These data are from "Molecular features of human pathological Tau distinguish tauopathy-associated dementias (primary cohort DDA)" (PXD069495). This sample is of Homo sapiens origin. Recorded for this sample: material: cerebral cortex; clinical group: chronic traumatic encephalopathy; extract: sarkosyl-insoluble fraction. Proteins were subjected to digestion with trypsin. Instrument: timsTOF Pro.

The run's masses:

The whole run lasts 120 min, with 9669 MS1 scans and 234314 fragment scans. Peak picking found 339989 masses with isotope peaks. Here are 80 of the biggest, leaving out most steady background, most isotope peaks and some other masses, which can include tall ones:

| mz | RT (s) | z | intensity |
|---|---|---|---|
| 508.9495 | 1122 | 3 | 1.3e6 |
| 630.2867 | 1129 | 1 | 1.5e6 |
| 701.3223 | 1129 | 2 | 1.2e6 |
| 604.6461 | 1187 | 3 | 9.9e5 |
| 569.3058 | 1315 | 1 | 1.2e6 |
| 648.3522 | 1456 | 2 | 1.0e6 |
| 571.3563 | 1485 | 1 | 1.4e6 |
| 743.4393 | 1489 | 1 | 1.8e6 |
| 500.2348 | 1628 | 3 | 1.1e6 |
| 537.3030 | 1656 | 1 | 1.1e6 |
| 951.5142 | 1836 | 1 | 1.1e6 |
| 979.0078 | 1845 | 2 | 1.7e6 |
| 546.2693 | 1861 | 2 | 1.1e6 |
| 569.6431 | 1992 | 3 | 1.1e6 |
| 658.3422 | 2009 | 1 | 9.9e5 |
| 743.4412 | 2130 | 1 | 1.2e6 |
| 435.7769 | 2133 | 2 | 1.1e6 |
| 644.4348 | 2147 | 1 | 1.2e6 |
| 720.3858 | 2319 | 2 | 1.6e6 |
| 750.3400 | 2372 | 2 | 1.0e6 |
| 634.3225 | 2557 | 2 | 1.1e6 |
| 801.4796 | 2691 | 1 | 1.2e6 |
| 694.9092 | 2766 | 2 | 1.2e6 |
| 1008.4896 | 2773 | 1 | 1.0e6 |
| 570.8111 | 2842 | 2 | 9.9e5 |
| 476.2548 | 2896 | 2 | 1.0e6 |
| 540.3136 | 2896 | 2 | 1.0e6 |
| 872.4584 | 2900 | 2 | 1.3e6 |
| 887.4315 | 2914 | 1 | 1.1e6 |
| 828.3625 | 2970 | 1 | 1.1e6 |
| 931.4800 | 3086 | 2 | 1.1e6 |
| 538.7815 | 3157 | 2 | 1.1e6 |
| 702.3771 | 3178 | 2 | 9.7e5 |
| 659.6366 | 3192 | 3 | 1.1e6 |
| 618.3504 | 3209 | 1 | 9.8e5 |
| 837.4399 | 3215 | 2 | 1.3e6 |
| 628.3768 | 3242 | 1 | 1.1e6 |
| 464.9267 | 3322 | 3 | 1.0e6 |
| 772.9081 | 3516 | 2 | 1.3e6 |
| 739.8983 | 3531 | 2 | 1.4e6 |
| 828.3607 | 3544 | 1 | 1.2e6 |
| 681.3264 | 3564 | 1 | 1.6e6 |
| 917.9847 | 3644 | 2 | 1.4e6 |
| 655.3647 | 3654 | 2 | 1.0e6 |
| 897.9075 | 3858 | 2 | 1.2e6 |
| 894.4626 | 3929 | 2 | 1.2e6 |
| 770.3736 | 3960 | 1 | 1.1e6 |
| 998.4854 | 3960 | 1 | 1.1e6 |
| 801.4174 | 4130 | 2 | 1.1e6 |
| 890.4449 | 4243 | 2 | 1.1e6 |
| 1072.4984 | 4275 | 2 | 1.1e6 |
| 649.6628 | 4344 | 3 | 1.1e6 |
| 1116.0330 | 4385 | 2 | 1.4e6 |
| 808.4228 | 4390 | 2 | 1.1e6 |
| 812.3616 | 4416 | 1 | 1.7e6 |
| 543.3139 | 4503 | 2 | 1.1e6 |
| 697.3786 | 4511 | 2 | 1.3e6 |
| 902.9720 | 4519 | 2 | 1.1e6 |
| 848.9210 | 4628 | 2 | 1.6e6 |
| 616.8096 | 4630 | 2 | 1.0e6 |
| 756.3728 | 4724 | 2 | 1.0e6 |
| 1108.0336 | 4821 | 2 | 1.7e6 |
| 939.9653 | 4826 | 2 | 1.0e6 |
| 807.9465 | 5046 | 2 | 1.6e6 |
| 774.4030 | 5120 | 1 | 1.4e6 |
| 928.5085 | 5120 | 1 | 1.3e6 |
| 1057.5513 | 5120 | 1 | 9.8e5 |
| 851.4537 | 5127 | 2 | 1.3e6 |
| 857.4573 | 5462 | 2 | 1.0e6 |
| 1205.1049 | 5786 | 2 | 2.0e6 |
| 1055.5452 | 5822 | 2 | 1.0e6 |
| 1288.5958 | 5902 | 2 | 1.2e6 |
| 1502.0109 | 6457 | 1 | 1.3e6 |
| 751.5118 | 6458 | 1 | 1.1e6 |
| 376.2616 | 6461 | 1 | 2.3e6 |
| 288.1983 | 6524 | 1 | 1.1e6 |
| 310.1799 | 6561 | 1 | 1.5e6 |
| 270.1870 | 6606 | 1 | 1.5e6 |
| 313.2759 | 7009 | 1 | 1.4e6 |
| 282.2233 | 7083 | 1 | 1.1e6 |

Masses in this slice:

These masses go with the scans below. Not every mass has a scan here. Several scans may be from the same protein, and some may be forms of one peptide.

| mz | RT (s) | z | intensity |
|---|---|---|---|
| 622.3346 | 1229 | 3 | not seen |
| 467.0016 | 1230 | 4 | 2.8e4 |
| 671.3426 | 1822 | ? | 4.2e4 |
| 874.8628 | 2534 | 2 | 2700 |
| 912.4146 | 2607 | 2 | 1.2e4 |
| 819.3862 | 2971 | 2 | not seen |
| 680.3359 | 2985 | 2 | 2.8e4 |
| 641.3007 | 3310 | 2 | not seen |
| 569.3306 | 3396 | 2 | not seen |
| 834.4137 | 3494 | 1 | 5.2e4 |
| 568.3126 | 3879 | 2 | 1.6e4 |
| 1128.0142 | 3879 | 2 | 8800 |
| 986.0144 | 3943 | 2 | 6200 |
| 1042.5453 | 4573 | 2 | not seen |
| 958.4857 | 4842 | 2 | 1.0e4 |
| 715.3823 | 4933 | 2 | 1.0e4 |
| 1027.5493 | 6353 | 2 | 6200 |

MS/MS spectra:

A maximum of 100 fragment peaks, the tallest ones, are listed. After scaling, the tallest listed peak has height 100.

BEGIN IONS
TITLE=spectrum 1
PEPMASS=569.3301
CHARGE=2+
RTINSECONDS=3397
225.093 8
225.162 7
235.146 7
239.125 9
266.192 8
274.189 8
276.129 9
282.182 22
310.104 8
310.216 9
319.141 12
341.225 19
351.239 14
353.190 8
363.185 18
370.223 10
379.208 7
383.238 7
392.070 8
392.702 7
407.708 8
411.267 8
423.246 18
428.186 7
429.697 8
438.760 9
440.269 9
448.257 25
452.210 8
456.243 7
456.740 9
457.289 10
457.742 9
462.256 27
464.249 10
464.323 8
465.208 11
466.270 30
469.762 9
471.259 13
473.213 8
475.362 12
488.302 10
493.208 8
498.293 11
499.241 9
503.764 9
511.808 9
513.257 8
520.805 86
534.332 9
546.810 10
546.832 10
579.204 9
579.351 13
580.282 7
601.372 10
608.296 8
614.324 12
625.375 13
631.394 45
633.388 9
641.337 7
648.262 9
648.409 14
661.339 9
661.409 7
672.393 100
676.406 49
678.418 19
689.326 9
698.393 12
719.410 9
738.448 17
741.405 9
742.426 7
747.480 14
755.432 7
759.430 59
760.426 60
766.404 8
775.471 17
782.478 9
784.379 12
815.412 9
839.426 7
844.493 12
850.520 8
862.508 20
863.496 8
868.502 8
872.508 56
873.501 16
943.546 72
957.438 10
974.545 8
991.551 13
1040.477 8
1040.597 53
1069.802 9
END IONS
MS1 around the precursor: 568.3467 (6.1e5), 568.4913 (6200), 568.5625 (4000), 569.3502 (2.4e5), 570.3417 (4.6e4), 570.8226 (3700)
Rank 1: PPAISPLVSEK
Confidence: secure
Source protein: Ubiquitin carboxyl-terminal hydrolase 10 (USP10, Q14694)
Ion assignments:
mz,ion
282.182,int(PAI)
363.185,y3+
448.257,b5-H2O+
462.256,y4+
466.270,b5+
520.805,y10++
579.351,int(PAISPL)
648.409,a7+
672.393,y6+
676.406,b7+
741.405,y7-H2O+
747.480,a8+
759.430,y7+
775.471,b8+
844.493,b9-H2O+
862.508,b9+
872.508,y8+
943.546,y9+
991.551,b10+
1040.597,y10+

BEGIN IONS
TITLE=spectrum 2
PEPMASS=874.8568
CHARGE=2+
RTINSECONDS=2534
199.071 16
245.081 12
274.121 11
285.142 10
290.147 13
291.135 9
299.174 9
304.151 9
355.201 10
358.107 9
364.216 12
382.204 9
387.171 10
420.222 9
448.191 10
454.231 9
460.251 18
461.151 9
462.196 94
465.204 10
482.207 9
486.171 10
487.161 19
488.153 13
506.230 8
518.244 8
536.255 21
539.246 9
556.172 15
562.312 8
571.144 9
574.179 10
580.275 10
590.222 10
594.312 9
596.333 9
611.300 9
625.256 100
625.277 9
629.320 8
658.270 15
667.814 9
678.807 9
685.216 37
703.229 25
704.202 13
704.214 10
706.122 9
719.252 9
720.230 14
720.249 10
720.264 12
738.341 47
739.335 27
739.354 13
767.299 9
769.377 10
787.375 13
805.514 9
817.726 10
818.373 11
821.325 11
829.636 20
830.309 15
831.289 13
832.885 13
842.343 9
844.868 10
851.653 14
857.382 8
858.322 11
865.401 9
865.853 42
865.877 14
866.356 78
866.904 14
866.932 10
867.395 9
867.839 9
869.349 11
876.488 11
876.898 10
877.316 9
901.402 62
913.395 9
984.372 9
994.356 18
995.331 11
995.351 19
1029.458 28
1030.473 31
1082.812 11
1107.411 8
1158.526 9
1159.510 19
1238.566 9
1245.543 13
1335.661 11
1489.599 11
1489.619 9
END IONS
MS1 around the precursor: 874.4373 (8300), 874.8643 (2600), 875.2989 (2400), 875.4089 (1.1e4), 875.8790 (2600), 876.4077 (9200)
Rank 1: QMDESEQYLYGDDR
Confidence: secure
Source protein: Kinesin-associated protein 3 (KIFAP3, Q92845)
Ion assignments:
mz,ion
290.147,y2+
358.107,b3-NH3+
461.151,int(DESE)
462.196,y4+
486.171,b4-H2O+
506.230,y8-H2O++
574.179,b5-NH3+
625.256,y5+
703.229,b6-NH3+
720.249,b6+
738.341,y6+
830.309,b7-H2O+
831.289,b7-NH3+
865.853,precursor-H2O++
866.356,precursor-NH3++
901.402,y7+
994.356,b8-NH3+
995.351,b8-NH3+ isotope
1029.458,y8+
1107.411,b9-NH3+
1158.526,y9+
1245.543,y10+
1489.599,y12+

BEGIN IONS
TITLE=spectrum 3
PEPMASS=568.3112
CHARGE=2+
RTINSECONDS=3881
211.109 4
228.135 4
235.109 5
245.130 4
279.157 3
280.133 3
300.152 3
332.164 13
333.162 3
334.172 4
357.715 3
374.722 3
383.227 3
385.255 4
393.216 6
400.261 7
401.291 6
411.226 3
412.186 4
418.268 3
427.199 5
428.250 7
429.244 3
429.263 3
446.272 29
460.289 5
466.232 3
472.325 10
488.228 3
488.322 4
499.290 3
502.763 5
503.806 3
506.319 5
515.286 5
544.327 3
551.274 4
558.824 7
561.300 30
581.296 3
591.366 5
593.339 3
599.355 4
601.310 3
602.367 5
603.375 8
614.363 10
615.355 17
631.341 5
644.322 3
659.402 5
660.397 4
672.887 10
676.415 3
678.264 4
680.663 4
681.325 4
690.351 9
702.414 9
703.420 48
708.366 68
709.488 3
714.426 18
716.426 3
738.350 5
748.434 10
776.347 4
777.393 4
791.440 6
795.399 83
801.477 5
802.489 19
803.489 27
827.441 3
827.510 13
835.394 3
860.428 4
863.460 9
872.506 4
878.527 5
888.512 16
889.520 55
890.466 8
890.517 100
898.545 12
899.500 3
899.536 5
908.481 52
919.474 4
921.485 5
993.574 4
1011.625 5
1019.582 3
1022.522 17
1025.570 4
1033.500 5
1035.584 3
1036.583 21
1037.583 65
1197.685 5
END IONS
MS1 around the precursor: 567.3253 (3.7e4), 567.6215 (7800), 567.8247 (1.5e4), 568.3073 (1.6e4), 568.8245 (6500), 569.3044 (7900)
Rank 1: LNLSFDTGLR
Confidence: secure
Source protein: Kinesin-associated protein 3 (KIFAP3, Q92845)
Ion assignments:
mz,ion
211.109,b2-NH3+
228.135,b2+
411.226,b4-NH3+
428.250,b4+
429.244,y4-NH3+
446.272,y4+
502.763,y9-H2O++
561.300,y5+
690.351,b6+
708.366,y6+
777.393,y7-H2O+
795.399,y7+
890.466,y8-H2O+
908.481,y8+
1022.522,y9+

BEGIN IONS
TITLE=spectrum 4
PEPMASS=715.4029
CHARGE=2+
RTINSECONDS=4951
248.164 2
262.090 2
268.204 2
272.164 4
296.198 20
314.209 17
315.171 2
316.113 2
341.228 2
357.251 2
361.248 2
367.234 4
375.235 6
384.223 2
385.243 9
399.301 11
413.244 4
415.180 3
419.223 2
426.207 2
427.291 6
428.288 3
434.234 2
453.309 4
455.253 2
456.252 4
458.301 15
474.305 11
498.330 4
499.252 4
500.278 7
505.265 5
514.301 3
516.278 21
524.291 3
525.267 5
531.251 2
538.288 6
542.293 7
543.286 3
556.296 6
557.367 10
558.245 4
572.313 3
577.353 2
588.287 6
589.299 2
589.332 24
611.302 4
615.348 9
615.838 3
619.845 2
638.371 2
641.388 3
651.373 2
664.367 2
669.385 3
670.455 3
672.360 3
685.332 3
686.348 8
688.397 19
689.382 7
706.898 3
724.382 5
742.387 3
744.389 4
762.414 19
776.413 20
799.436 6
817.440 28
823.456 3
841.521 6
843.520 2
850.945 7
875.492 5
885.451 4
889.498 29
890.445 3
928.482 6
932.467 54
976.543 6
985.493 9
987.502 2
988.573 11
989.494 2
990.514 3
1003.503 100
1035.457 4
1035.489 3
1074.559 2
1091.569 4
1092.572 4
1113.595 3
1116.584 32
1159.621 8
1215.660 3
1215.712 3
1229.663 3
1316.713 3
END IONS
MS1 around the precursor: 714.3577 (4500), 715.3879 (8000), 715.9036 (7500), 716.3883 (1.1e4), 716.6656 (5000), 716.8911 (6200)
Rank 1: LSLLADEVDVLSR
Confidence: secure
Source protein: Myotubularin-related protein 10 (MTMR10, Q9NXD2)
Ion assignments:
mz,ion
296.198,b3-H2O+
314.209,b3+
316.113,int(ADE)
375.235,y3+
385.243,int(SLLA)
415.180,int(ADEV)
427.291,b4+
474.305,y4+
498.330,b5+
572.313,y5-NH3+
589.332,y5+
615.348,y11++
688.397,y6+
706.898,precursor-NH3++
724.382,b7-H2O+
742.387,b7+
799.436,y7-H2O+
817.440,y7+
823.456,b8-H2O+
932.467,y8+
985.493,y9-H2O+
1003.503,y9+
1116.584,y10+
1229.663,y11+
1316.713,y12+

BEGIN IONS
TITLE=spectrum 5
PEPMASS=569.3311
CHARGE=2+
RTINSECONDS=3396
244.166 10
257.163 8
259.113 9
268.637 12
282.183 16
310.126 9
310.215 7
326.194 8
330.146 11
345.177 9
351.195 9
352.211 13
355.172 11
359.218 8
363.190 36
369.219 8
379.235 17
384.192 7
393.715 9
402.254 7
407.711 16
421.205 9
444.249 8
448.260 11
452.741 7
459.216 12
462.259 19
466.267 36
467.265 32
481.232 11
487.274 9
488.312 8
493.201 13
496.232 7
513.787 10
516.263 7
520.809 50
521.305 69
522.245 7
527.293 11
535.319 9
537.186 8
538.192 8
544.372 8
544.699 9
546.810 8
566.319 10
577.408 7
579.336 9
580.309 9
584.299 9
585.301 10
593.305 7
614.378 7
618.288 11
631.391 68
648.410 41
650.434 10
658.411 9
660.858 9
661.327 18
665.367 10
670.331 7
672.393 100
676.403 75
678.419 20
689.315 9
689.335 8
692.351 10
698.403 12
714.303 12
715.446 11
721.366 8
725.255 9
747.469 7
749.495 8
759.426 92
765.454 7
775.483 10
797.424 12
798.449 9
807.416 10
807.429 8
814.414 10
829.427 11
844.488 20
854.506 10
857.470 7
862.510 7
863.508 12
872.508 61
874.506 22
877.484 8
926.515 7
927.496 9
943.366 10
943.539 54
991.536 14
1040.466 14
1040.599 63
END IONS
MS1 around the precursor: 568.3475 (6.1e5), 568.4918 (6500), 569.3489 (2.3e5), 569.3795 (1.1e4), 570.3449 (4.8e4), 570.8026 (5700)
Same precursor as scan 1 and at about the same time. Recurring here: that scan's y3+, y4+, y6+, y7+, y8+, y9+, y10+ and y10++.
Rank 1: PPAISPLVSEK
Confidence: secure
Source protein: Ubiquitin carboxyl-terminal hydrolase 10 (USP10, Q14694)
Ion assignments:
mz,ion
282.183,int(PAI)
310.215,int(PLV)
345.177,y3-H2O+
363.190,y3+
379.235,b4+
444.249,y4-H2O+
448.260,b5-H2O+
462.259,y4+
466.267,b5+
520.809,y10++
648.410,a7+
672.393,y6+
676.403,b7+
759.426,y7+
775.483,b8+
844.488,b9-H2O+
854.506,y8-H2O+
862.510,b9+
872.508,y8+
926.515,y9-NH3+
943.539,y9+
991.536,b10+
1040.599,y10+

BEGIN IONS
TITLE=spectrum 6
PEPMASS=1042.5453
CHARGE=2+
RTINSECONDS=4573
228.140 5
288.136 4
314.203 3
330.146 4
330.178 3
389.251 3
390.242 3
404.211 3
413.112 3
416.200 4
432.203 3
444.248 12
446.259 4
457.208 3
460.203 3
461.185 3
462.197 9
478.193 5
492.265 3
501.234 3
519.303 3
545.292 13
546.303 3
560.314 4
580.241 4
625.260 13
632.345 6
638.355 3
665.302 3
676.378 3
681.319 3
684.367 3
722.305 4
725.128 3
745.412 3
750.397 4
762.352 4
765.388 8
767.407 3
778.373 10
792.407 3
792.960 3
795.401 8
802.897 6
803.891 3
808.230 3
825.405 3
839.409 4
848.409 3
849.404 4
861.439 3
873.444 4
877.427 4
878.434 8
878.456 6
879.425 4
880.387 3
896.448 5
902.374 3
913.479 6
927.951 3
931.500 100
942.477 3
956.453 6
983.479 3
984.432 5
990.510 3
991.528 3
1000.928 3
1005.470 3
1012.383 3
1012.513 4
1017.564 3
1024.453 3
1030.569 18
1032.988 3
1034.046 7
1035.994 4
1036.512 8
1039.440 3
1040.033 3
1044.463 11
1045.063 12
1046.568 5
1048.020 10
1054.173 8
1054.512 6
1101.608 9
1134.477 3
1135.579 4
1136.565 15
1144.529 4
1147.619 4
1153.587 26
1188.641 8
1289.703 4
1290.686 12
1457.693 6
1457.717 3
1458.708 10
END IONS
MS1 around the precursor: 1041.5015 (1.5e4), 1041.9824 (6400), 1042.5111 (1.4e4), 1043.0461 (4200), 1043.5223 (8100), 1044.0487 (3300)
Rank 1: LYIQNYTSAVPGTC[+71.0371]LTIR
Confidence: secure
Source protein: Sorting nexin-27 (SNX27, Q96L92)
Ion assignments:
mz,ion
288.136,int(C[+71.0371]L)
389.251,y3+
390.242,b3+
632.345,b5+
676.378,y5+
767.407,a6+
778.373,b6-NH3+
795.401,b6+
839.409,y15-NH3++
878.434,b7-H2O+
879.425,b7-NH3+
896.448,b7+
913.479,y8-H2O+
931.500,y8+
983.479,b8+
1030.569,y9+
1036.512,b9-H2O+
1054.512,b9+
1101.608,y10+
1135.579,b10-H2O+
1136.565,b10-NH3+
1153.587,b10+
1188.641,y11+
1289.703,y12+

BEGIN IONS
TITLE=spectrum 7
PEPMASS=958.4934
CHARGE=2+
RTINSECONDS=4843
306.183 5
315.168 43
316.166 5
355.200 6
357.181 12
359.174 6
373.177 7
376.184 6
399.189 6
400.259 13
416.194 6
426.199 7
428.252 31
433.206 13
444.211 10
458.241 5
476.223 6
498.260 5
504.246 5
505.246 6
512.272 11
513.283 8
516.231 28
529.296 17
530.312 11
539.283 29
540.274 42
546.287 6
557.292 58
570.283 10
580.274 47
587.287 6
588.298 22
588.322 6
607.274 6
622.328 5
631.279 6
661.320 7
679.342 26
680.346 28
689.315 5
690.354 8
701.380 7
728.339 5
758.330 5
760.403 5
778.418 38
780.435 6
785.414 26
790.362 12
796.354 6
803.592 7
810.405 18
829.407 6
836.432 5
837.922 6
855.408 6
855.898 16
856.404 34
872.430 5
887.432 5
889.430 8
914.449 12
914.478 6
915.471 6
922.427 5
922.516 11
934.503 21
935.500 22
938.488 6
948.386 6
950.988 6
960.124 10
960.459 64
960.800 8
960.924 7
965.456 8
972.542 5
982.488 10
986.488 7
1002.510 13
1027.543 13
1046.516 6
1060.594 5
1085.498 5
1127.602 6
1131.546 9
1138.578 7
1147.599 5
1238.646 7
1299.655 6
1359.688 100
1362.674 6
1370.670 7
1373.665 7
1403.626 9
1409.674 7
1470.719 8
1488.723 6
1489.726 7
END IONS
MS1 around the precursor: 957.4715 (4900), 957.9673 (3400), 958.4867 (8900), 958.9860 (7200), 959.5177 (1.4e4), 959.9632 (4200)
Rank 1: IEFGVDEVIEPSDTLPR
Confidence: probable
Source protein: Ubiquitin carboxyl-terminal hydrolase 10 (USP10, Q14694)
Ion assignments:
mz,ion
546.287,b5+
661.320,b6+
785.414,y7+
790.362,b7+
889.430,b8+
914.449,y8+
1002.510,b9+
1027.543,y9+
1131.546,b10+
1238.646,y11-NH3+
1370.670,y12+

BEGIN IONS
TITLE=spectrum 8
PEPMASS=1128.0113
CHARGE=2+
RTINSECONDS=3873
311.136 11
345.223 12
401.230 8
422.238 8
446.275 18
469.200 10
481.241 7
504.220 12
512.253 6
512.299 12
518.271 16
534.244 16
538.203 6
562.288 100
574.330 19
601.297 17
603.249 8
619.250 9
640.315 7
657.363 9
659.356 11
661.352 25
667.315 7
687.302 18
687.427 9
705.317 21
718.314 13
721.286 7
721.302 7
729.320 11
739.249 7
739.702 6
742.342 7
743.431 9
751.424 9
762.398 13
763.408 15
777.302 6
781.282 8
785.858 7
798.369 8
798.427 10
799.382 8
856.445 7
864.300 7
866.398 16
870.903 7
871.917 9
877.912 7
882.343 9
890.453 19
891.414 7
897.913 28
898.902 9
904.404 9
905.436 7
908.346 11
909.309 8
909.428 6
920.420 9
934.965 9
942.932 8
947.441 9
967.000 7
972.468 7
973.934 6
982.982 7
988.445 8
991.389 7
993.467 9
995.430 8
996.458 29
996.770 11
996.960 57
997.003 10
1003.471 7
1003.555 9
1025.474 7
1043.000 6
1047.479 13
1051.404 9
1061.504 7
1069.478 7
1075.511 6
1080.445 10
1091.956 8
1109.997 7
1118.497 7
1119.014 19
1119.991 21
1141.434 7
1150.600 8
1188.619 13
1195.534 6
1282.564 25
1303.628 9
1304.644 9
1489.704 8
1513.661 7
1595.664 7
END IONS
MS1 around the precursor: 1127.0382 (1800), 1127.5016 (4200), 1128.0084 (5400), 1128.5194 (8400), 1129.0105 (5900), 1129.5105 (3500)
Rank 1: YFYEYDADGQLQTVSVNDK
Confidence: secure
Source protein: Teneurin-1 (TENM1, Q9UKZ4)
Ion assignments:
mz,ion
311.136,b2+
562.288,y5+
603.249,b4+
661.352,y6+
762.398,y7+
890.453,y8+
891.414,y16++
1003.555,y9+
1119.014,precursor-H2O++
1188.619,y11+
1303.628,y12+
1489.704,y14+

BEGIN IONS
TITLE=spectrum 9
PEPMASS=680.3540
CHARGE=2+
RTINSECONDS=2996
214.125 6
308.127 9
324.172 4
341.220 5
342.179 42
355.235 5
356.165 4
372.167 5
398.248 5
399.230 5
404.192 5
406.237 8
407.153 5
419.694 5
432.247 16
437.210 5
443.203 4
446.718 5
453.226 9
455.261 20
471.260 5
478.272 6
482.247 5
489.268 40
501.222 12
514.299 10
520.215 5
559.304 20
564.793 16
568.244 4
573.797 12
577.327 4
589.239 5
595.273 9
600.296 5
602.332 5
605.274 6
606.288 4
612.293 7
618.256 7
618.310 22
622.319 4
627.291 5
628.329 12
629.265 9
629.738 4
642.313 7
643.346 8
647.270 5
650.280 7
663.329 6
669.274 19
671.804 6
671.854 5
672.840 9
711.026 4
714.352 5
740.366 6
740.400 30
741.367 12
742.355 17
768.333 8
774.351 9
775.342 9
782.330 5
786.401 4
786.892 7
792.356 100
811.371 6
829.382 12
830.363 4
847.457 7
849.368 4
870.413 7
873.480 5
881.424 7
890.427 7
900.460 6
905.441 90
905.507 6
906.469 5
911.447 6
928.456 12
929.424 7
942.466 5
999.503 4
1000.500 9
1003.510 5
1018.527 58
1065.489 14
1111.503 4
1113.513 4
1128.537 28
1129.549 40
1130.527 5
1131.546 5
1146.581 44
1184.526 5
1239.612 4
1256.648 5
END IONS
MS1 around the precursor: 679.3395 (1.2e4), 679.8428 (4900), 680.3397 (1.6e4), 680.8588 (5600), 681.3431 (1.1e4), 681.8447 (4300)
Rank 1: NVQLIC[+71.0371]EGN[+0.9840]GLK
Confidence: probable
Source protein: Kinesin-associated protein 3 (KIFAP3, Q92845)
Ion assignments:
mz,ion
341.220,int(VQL)
342.179,b3+
355.235,int(QLI)
432.247,y4+
453.226,y8++
455.261,b4+
489.268,y5+
564.793,y10-H2O++
573.797,y10++
600.296,y6-H2O+
618.310,y6+
774.351,y7-H2O+
792.356,y7+
900.460,a8+
905.441,y8+
928.456,b8+
1018.527,y9+
1129.549,y10-NH3+
1146.581,y10+

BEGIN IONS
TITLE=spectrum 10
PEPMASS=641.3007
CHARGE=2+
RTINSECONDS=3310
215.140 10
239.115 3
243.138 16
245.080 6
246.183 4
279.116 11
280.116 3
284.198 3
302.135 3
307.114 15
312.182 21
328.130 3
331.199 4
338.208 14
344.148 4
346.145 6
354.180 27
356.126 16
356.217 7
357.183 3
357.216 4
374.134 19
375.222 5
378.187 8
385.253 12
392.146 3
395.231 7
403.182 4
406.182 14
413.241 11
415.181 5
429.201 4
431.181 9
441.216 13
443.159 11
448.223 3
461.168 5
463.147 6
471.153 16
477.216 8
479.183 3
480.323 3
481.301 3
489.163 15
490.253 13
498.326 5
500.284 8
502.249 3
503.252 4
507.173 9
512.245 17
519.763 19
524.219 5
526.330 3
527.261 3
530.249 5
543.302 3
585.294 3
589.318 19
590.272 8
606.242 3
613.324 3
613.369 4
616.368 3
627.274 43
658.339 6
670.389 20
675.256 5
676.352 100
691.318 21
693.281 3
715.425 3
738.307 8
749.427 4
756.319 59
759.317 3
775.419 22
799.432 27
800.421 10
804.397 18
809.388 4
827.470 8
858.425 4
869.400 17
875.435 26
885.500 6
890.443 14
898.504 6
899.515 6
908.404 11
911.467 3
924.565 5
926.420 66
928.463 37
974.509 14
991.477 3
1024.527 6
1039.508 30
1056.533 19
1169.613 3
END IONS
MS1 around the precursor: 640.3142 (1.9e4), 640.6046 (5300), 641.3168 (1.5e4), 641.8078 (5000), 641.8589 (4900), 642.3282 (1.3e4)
Rank 1: unknown
A peptide near this m/z would explain some peaks: ELLGLEDASPTH (2+), giving y3+ 354.180, b3+ 356.217, b4+ 413.241, y5+ 512.245, y6+ 627.274, y7+ 756.319, y8+ 869.400, y9+ 926.420, b9+ 928.463, y10+ 1039.508

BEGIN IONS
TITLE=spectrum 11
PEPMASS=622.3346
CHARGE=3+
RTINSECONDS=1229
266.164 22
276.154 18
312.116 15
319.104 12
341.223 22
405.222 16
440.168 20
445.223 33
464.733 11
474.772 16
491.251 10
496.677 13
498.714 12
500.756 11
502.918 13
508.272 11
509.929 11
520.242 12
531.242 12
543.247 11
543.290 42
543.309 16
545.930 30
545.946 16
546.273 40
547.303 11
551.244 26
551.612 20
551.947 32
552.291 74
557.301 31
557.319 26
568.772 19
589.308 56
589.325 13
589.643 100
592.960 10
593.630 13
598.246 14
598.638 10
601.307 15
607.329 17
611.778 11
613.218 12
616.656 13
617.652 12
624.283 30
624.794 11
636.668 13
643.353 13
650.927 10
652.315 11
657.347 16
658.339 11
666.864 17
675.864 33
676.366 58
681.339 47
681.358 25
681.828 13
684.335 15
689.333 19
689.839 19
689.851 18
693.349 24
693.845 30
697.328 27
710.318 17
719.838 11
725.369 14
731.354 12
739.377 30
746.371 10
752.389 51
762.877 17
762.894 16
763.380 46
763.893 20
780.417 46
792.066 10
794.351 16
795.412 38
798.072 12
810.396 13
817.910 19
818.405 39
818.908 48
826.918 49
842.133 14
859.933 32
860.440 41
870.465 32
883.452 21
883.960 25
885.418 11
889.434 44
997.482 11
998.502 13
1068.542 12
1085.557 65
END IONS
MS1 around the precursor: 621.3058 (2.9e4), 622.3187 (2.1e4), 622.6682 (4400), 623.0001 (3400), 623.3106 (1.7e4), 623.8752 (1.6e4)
Rank 1: VLQC[+71.0371]HKPVHAEYLEK
Confidence: secure
Source protein: Diphosphoinositol polyphosphate phosphohydrolase 2 (NUDT4, Q9NZJ9) (or a close relative)
Ion assignments:
mz,ion
276.154,y2+
341.223,b3+
405.222,int(PVHA)
440.168,int(QC[+71.0371]H)
445.223,y7++
543.290,y9++
551.612,y13+++
551.947,y13+++ isotope
552.291,y4+
557.301,b9++
589.308,y14+++
589.643,y14+++ isotope
607.329,y10++
616.656,precursor-NH3+++
652.315,b5+
657.347,b11++
666.864,y11-H2O++
675.864,y11++
681.339,y5+
697.328,int(PVHAEY)
752.389,y6+
762.877,y12++
763.380,b6-NH3+
780.417,b6+
795.412,b13++
817.910,y13-H2O++
818.405,y13-NH3++
818.908,y13-NH3++ isotope
826.918,y13++
859.933,b14++
860.440,b7-NH3+
883.452,y14++
883.960,y14++ isotope
889.434,y7+
1068.542,y9-NH3+
1085.557,y9+

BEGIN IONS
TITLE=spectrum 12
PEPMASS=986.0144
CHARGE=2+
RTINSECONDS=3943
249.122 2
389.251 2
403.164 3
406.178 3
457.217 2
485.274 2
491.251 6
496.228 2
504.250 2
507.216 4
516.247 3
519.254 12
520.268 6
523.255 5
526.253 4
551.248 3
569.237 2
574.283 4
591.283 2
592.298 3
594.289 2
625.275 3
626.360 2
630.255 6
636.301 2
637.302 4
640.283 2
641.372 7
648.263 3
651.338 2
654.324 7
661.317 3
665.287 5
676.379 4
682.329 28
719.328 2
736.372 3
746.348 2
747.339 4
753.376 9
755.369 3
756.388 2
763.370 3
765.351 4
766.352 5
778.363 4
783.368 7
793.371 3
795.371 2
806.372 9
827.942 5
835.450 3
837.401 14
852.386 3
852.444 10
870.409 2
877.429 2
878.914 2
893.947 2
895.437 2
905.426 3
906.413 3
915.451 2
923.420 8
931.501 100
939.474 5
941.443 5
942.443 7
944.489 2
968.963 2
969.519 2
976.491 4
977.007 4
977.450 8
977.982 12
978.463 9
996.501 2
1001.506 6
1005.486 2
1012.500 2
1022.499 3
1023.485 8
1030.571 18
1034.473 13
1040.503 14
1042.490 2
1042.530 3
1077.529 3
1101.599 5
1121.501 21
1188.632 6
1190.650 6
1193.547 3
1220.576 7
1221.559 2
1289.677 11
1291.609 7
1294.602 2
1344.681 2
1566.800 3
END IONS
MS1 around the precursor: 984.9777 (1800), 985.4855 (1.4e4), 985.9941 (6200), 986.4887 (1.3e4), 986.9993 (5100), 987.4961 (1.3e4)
Relative to scan 6, the neutral mass is about 113.06 Da lighter. Recurring here: that scan's y3+, y5+, y8+, y9+, y10+, y11+ and y12+. Shifted by that mass: scan 6's b6+ to 682.329 (b5+ here), b8+ to 870.409 (b7+ here), b9+ to 941.443 (b8+ here), b10+ to 1040.503 (b9+ here).
Rank 1: YIQNYTSAVPGTC[+71.0371]LTIR
Confidence: secure
Source protein: Sorting nexin-27 (SNX27, Q96L92)
Ion assignments:
mz,ion
389.251,y3+
507.216,int(QNYT)
519.254,b4+
654.324,a5+
665.287,b5-NH3+
676.379,y5+
682.329,b5+
755.369,a6+
765.351,b6-H2O+
766.352,b6-NH3+
783.368,b6+
852.386,b7-H2O+
870.409,b7+
923.420,b8-H2O+
931.501,y8+
941.443,b8+
977.007,precursor-H2O++
1022.499,b9-H2O+
1023.485,b9-NH3+
1030.571,y9+
1040.503,b9+
1101.599,y10+
1188.632,y11+
1289.677,y12+
1566.800,y14+

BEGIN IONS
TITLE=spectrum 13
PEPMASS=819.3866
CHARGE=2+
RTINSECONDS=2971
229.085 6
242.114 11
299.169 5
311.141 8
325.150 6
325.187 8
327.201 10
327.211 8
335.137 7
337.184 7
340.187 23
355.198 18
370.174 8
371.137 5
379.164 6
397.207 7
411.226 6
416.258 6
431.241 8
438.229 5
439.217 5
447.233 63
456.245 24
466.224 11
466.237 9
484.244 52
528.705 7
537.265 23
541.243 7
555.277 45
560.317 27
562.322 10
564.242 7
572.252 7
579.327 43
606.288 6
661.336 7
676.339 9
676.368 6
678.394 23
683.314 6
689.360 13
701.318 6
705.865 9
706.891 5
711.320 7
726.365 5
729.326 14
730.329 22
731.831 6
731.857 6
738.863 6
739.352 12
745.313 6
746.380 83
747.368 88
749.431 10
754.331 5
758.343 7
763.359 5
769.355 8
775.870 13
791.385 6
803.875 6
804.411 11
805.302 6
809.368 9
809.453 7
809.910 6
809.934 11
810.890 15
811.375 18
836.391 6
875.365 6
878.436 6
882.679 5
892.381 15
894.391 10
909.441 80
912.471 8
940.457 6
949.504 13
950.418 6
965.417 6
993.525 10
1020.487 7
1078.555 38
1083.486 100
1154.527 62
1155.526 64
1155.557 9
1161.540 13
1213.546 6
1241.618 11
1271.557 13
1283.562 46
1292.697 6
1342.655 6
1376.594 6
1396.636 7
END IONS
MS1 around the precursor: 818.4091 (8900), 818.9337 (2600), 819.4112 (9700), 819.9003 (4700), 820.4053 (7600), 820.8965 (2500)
Rank 1: SGPLEAC[+71.0371]YGELGQSR
Confidence: secure
Source protein: Myotubularin-related protein 10 (MTMR10, Q9NXD2)
Ion assignments:
mz,ion
242.114,b3+
327.201,a4+
337.184,b4-H2O+
340.187,int(PLE)
355.198,b4+
397.207,int(GPLE)
411.226,int(PLEA)
447.233,y4+
456.245,a5+
466.224,b5-H2O+
484.244,b5+
537.265,b6-H2O+
555.277,b6+
560.317,y5+
689.360,y6+
711.320,b7-H2O+
729.326,b7+
746.380,y7+
747.368,y13++
775.870,y14++
892.381,b8+
909.441,y8+
1083.486,y9+
1154.527,y10+
1155.526,y10+ isotope
1283.562,y11+
1376.594,b13+
1396.636,y12+

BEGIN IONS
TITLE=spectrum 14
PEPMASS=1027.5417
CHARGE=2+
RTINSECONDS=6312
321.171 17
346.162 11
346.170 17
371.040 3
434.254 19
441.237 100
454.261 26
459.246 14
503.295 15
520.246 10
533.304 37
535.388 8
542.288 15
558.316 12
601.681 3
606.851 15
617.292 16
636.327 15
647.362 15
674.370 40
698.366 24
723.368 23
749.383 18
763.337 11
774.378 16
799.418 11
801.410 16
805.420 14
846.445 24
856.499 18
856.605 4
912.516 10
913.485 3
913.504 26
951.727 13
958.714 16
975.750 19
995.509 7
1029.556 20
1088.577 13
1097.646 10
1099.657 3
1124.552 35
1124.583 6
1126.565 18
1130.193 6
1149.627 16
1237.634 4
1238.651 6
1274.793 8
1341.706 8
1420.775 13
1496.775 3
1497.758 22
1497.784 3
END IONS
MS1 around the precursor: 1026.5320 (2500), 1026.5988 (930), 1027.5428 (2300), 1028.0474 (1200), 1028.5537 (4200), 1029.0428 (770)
Rank 1: [+42.0106]-TTTLVSATIFDLSEVLC[+71.0371]K
Confidence: probable
Source protein: mRNA decay activator protein ZFP36L1 (ZFP36L1, Q07352)
Ion assignments:
mz,ion
346.162,b3+
441.237,b4-H2O+
459.246,b4+
533.304,y4+
558.316,b5+
698.366,b7-H2O+
749.383,y6+
799.418,b8-H2O+
846.445,y15-NH3++
912.516,b9-H2O+
1124.552,y9+
1237.634,y10+
1496.775,y13+
1497.784,y13+ isotope

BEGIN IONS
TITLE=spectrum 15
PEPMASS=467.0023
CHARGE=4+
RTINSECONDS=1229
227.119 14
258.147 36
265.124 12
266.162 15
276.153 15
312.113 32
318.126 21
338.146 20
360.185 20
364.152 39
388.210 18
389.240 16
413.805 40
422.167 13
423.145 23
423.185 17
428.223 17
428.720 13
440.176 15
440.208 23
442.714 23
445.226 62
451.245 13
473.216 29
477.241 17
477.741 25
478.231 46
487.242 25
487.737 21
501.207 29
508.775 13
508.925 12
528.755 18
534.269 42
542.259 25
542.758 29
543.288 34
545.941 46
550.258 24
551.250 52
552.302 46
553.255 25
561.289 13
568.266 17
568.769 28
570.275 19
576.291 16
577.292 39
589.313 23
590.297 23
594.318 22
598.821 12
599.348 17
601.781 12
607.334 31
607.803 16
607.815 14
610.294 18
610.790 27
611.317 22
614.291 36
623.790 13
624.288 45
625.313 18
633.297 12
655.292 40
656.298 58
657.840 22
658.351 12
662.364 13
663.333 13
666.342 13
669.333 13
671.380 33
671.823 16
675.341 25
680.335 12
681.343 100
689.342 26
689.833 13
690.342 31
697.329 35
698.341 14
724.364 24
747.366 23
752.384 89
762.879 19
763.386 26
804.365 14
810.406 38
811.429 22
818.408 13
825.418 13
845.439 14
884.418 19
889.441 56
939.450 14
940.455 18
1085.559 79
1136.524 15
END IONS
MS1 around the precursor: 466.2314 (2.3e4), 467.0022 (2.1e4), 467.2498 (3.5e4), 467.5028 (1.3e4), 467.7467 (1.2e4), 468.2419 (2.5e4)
The same neutral mass as scan 11, at another charge and at about the same time. Recurring here: that scan's y6+, y7+, y7++, y9+, y9++, y10++, y12++ and y14+++.
Rank 1: VLQC[+71.0371]HKPVHAEYLEK
Confidence: secure
Source protein: Diphosphoinositol polyphosphate phosphohydrolase 2 (NUDT4, Q9NZJ9) (or a close relative)
Ion assignments:
mz,ion
258.147,y2-H2O+
276.153,y2+
338.146,int(HAE)
364.152,int(AEY)
389.240,y3+
440.208,int(C[+71.0371]HK)
445.226,y7++
501.207,int(HAEY)
508.925,y12+++
534.269,y9-H2O++
543.288,y9++
552.302,y4+
553.255,int(LQC[+71.0371]H)
568.266,int(QC[+71.0371]HK)
589.313,y14+++
598.821,y10-NH3++
607.334,y10++
663.333,y5-H2O+
681.343,y5+
697.329,int(PVHAEY)
752.384,y6+
762.879,y12++
763.386,b6-NH3+
818.408,y13-NH3++
889.441,y7+
1085.559,y9+

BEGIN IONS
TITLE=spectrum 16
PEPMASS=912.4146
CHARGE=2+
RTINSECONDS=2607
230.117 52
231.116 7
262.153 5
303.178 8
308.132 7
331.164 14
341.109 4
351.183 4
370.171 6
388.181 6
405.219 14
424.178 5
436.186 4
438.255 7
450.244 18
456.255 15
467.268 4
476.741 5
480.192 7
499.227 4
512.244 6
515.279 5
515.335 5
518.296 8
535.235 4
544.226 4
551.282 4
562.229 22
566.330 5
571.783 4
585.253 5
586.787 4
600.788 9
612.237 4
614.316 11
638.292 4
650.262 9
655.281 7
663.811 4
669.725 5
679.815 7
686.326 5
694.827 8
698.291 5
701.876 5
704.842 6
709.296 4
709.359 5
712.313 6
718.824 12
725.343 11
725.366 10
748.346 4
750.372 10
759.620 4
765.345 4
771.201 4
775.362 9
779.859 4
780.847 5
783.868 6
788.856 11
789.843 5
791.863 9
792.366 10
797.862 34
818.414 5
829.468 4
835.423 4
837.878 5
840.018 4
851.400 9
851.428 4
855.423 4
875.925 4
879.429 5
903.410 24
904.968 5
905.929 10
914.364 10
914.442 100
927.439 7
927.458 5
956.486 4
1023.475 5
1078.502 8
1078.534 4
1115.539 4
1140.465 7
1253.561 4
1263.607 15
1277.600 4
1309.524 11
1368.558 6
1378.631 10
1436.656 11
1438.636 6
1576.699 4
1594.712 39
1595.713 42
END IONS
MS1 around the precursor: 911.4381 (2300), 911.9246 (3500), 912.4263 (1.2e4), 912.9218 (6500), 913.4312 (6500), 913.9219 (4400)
Rank 1: EGLRPGDTTSTFC[+71.0371]GTPN
Confidence: secure
Source protein: Protein kinase C iota type (PRKCI, P41743)
Ion assignments:
mz,ion
230.117,y2+
331.164,y3+
370.171,y4-H2O+
388.181,y4+
456.255,b4+
480.192,int(TFC[+71.0371]G)
499.227,b10-NH3++
544.226,y5-H2O+
562.229,y5+
709.296,y6+
718.824,b13++
725.366,b7+
788.856,b15-H2O++
797.862,b15++
837.878,b16-NH3++
903.410,precursor-H2O++
927.458,b9+
1115.539,b11+
1368.558,y13+
1436.656,b13+
1576.699,b15-H2O+
1594.712,b15+
1595.713,b15+ isotope

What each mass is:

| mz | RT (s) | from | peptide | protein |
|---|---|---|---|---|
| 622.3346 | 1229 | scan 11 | VLQC[+71.0371]HKPVHAEYLEK | NUDT4 (or a close relative) |
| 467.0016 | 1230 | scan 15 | VLQC[+71.0371]HKPVHAEYLEK | NUDT4 (or a close relative) |
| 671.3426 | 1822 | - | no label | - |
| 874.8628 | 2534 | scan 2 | QMDESEQYLYGDDR | KIFAP3 |
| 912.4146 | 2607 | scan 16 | EGLRPGDTTSTFC[+71.0371]GTPN | PRKCI |
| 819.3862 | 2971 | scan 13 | SGPLEAC[+71.0371]YGELGQSR | MTMR10 |
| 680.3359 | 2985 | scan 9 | NVQLIC[+71.0371]EGN[+0.9840]GLK | KIFAP3 |
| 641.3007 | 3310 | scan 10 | no label | - |
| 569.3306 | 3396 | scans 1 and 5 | PPAISPLVSEK | USP10 |
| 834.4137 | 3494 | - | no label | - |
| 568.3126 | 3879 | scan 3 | LNLSFDTGLR | KIFAP3 |
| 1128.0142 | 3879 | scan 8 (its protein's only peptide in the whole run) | YFYEYDADGQLQTVSVNDK | TENM1 (rests on one peptide) |
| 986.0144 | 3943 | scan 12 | YIQNYTSAVPGTC[+71.0371]LTIR | SNX27 |
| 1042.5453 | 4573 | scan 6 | LYIQNYTSAVPGTC[+71.0371]LTIR | SNX27 |
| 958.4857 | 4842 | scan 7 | IEFGVDEVIEPSDTLPR | USP10 |
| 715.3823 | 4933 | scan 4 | LSLLADEVDVLSR | MTMR10 |
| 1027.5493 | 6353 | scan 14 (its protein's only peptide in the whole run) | [+42.0106]-TTTLVSATIFDLSEVLC[+71.0371]K | ZFP36L1 (rests on one peptide) |

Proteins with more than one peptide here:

- Scans 1, 5 and 7: 2 peptides of Ubiquitin carboxyl-terminal hydrolase 10 (USP10, Q14694). These scans cover residues 57-73 and 366-376 of its 798 residues.
- Scans 2, 3 and 9: 3 peptides of Kinesin-associated protein 3 (KIFAP3, Q92845). These scans cover residues 369-378, 458-469 and 691-704 of its 792 residues.
- Scans 4 and 13: 2 peptides of Myotubularin-related protein 10 (MTMR10, Q9NXD2). These scans cover residues 682-694 and 701-715 of its 777 residues.
- Scans 6 and 12: 2 peptides of Sorting nexin-27 (SNX27, Q96L92). These scans cover residues 341-358 of its 541 residues.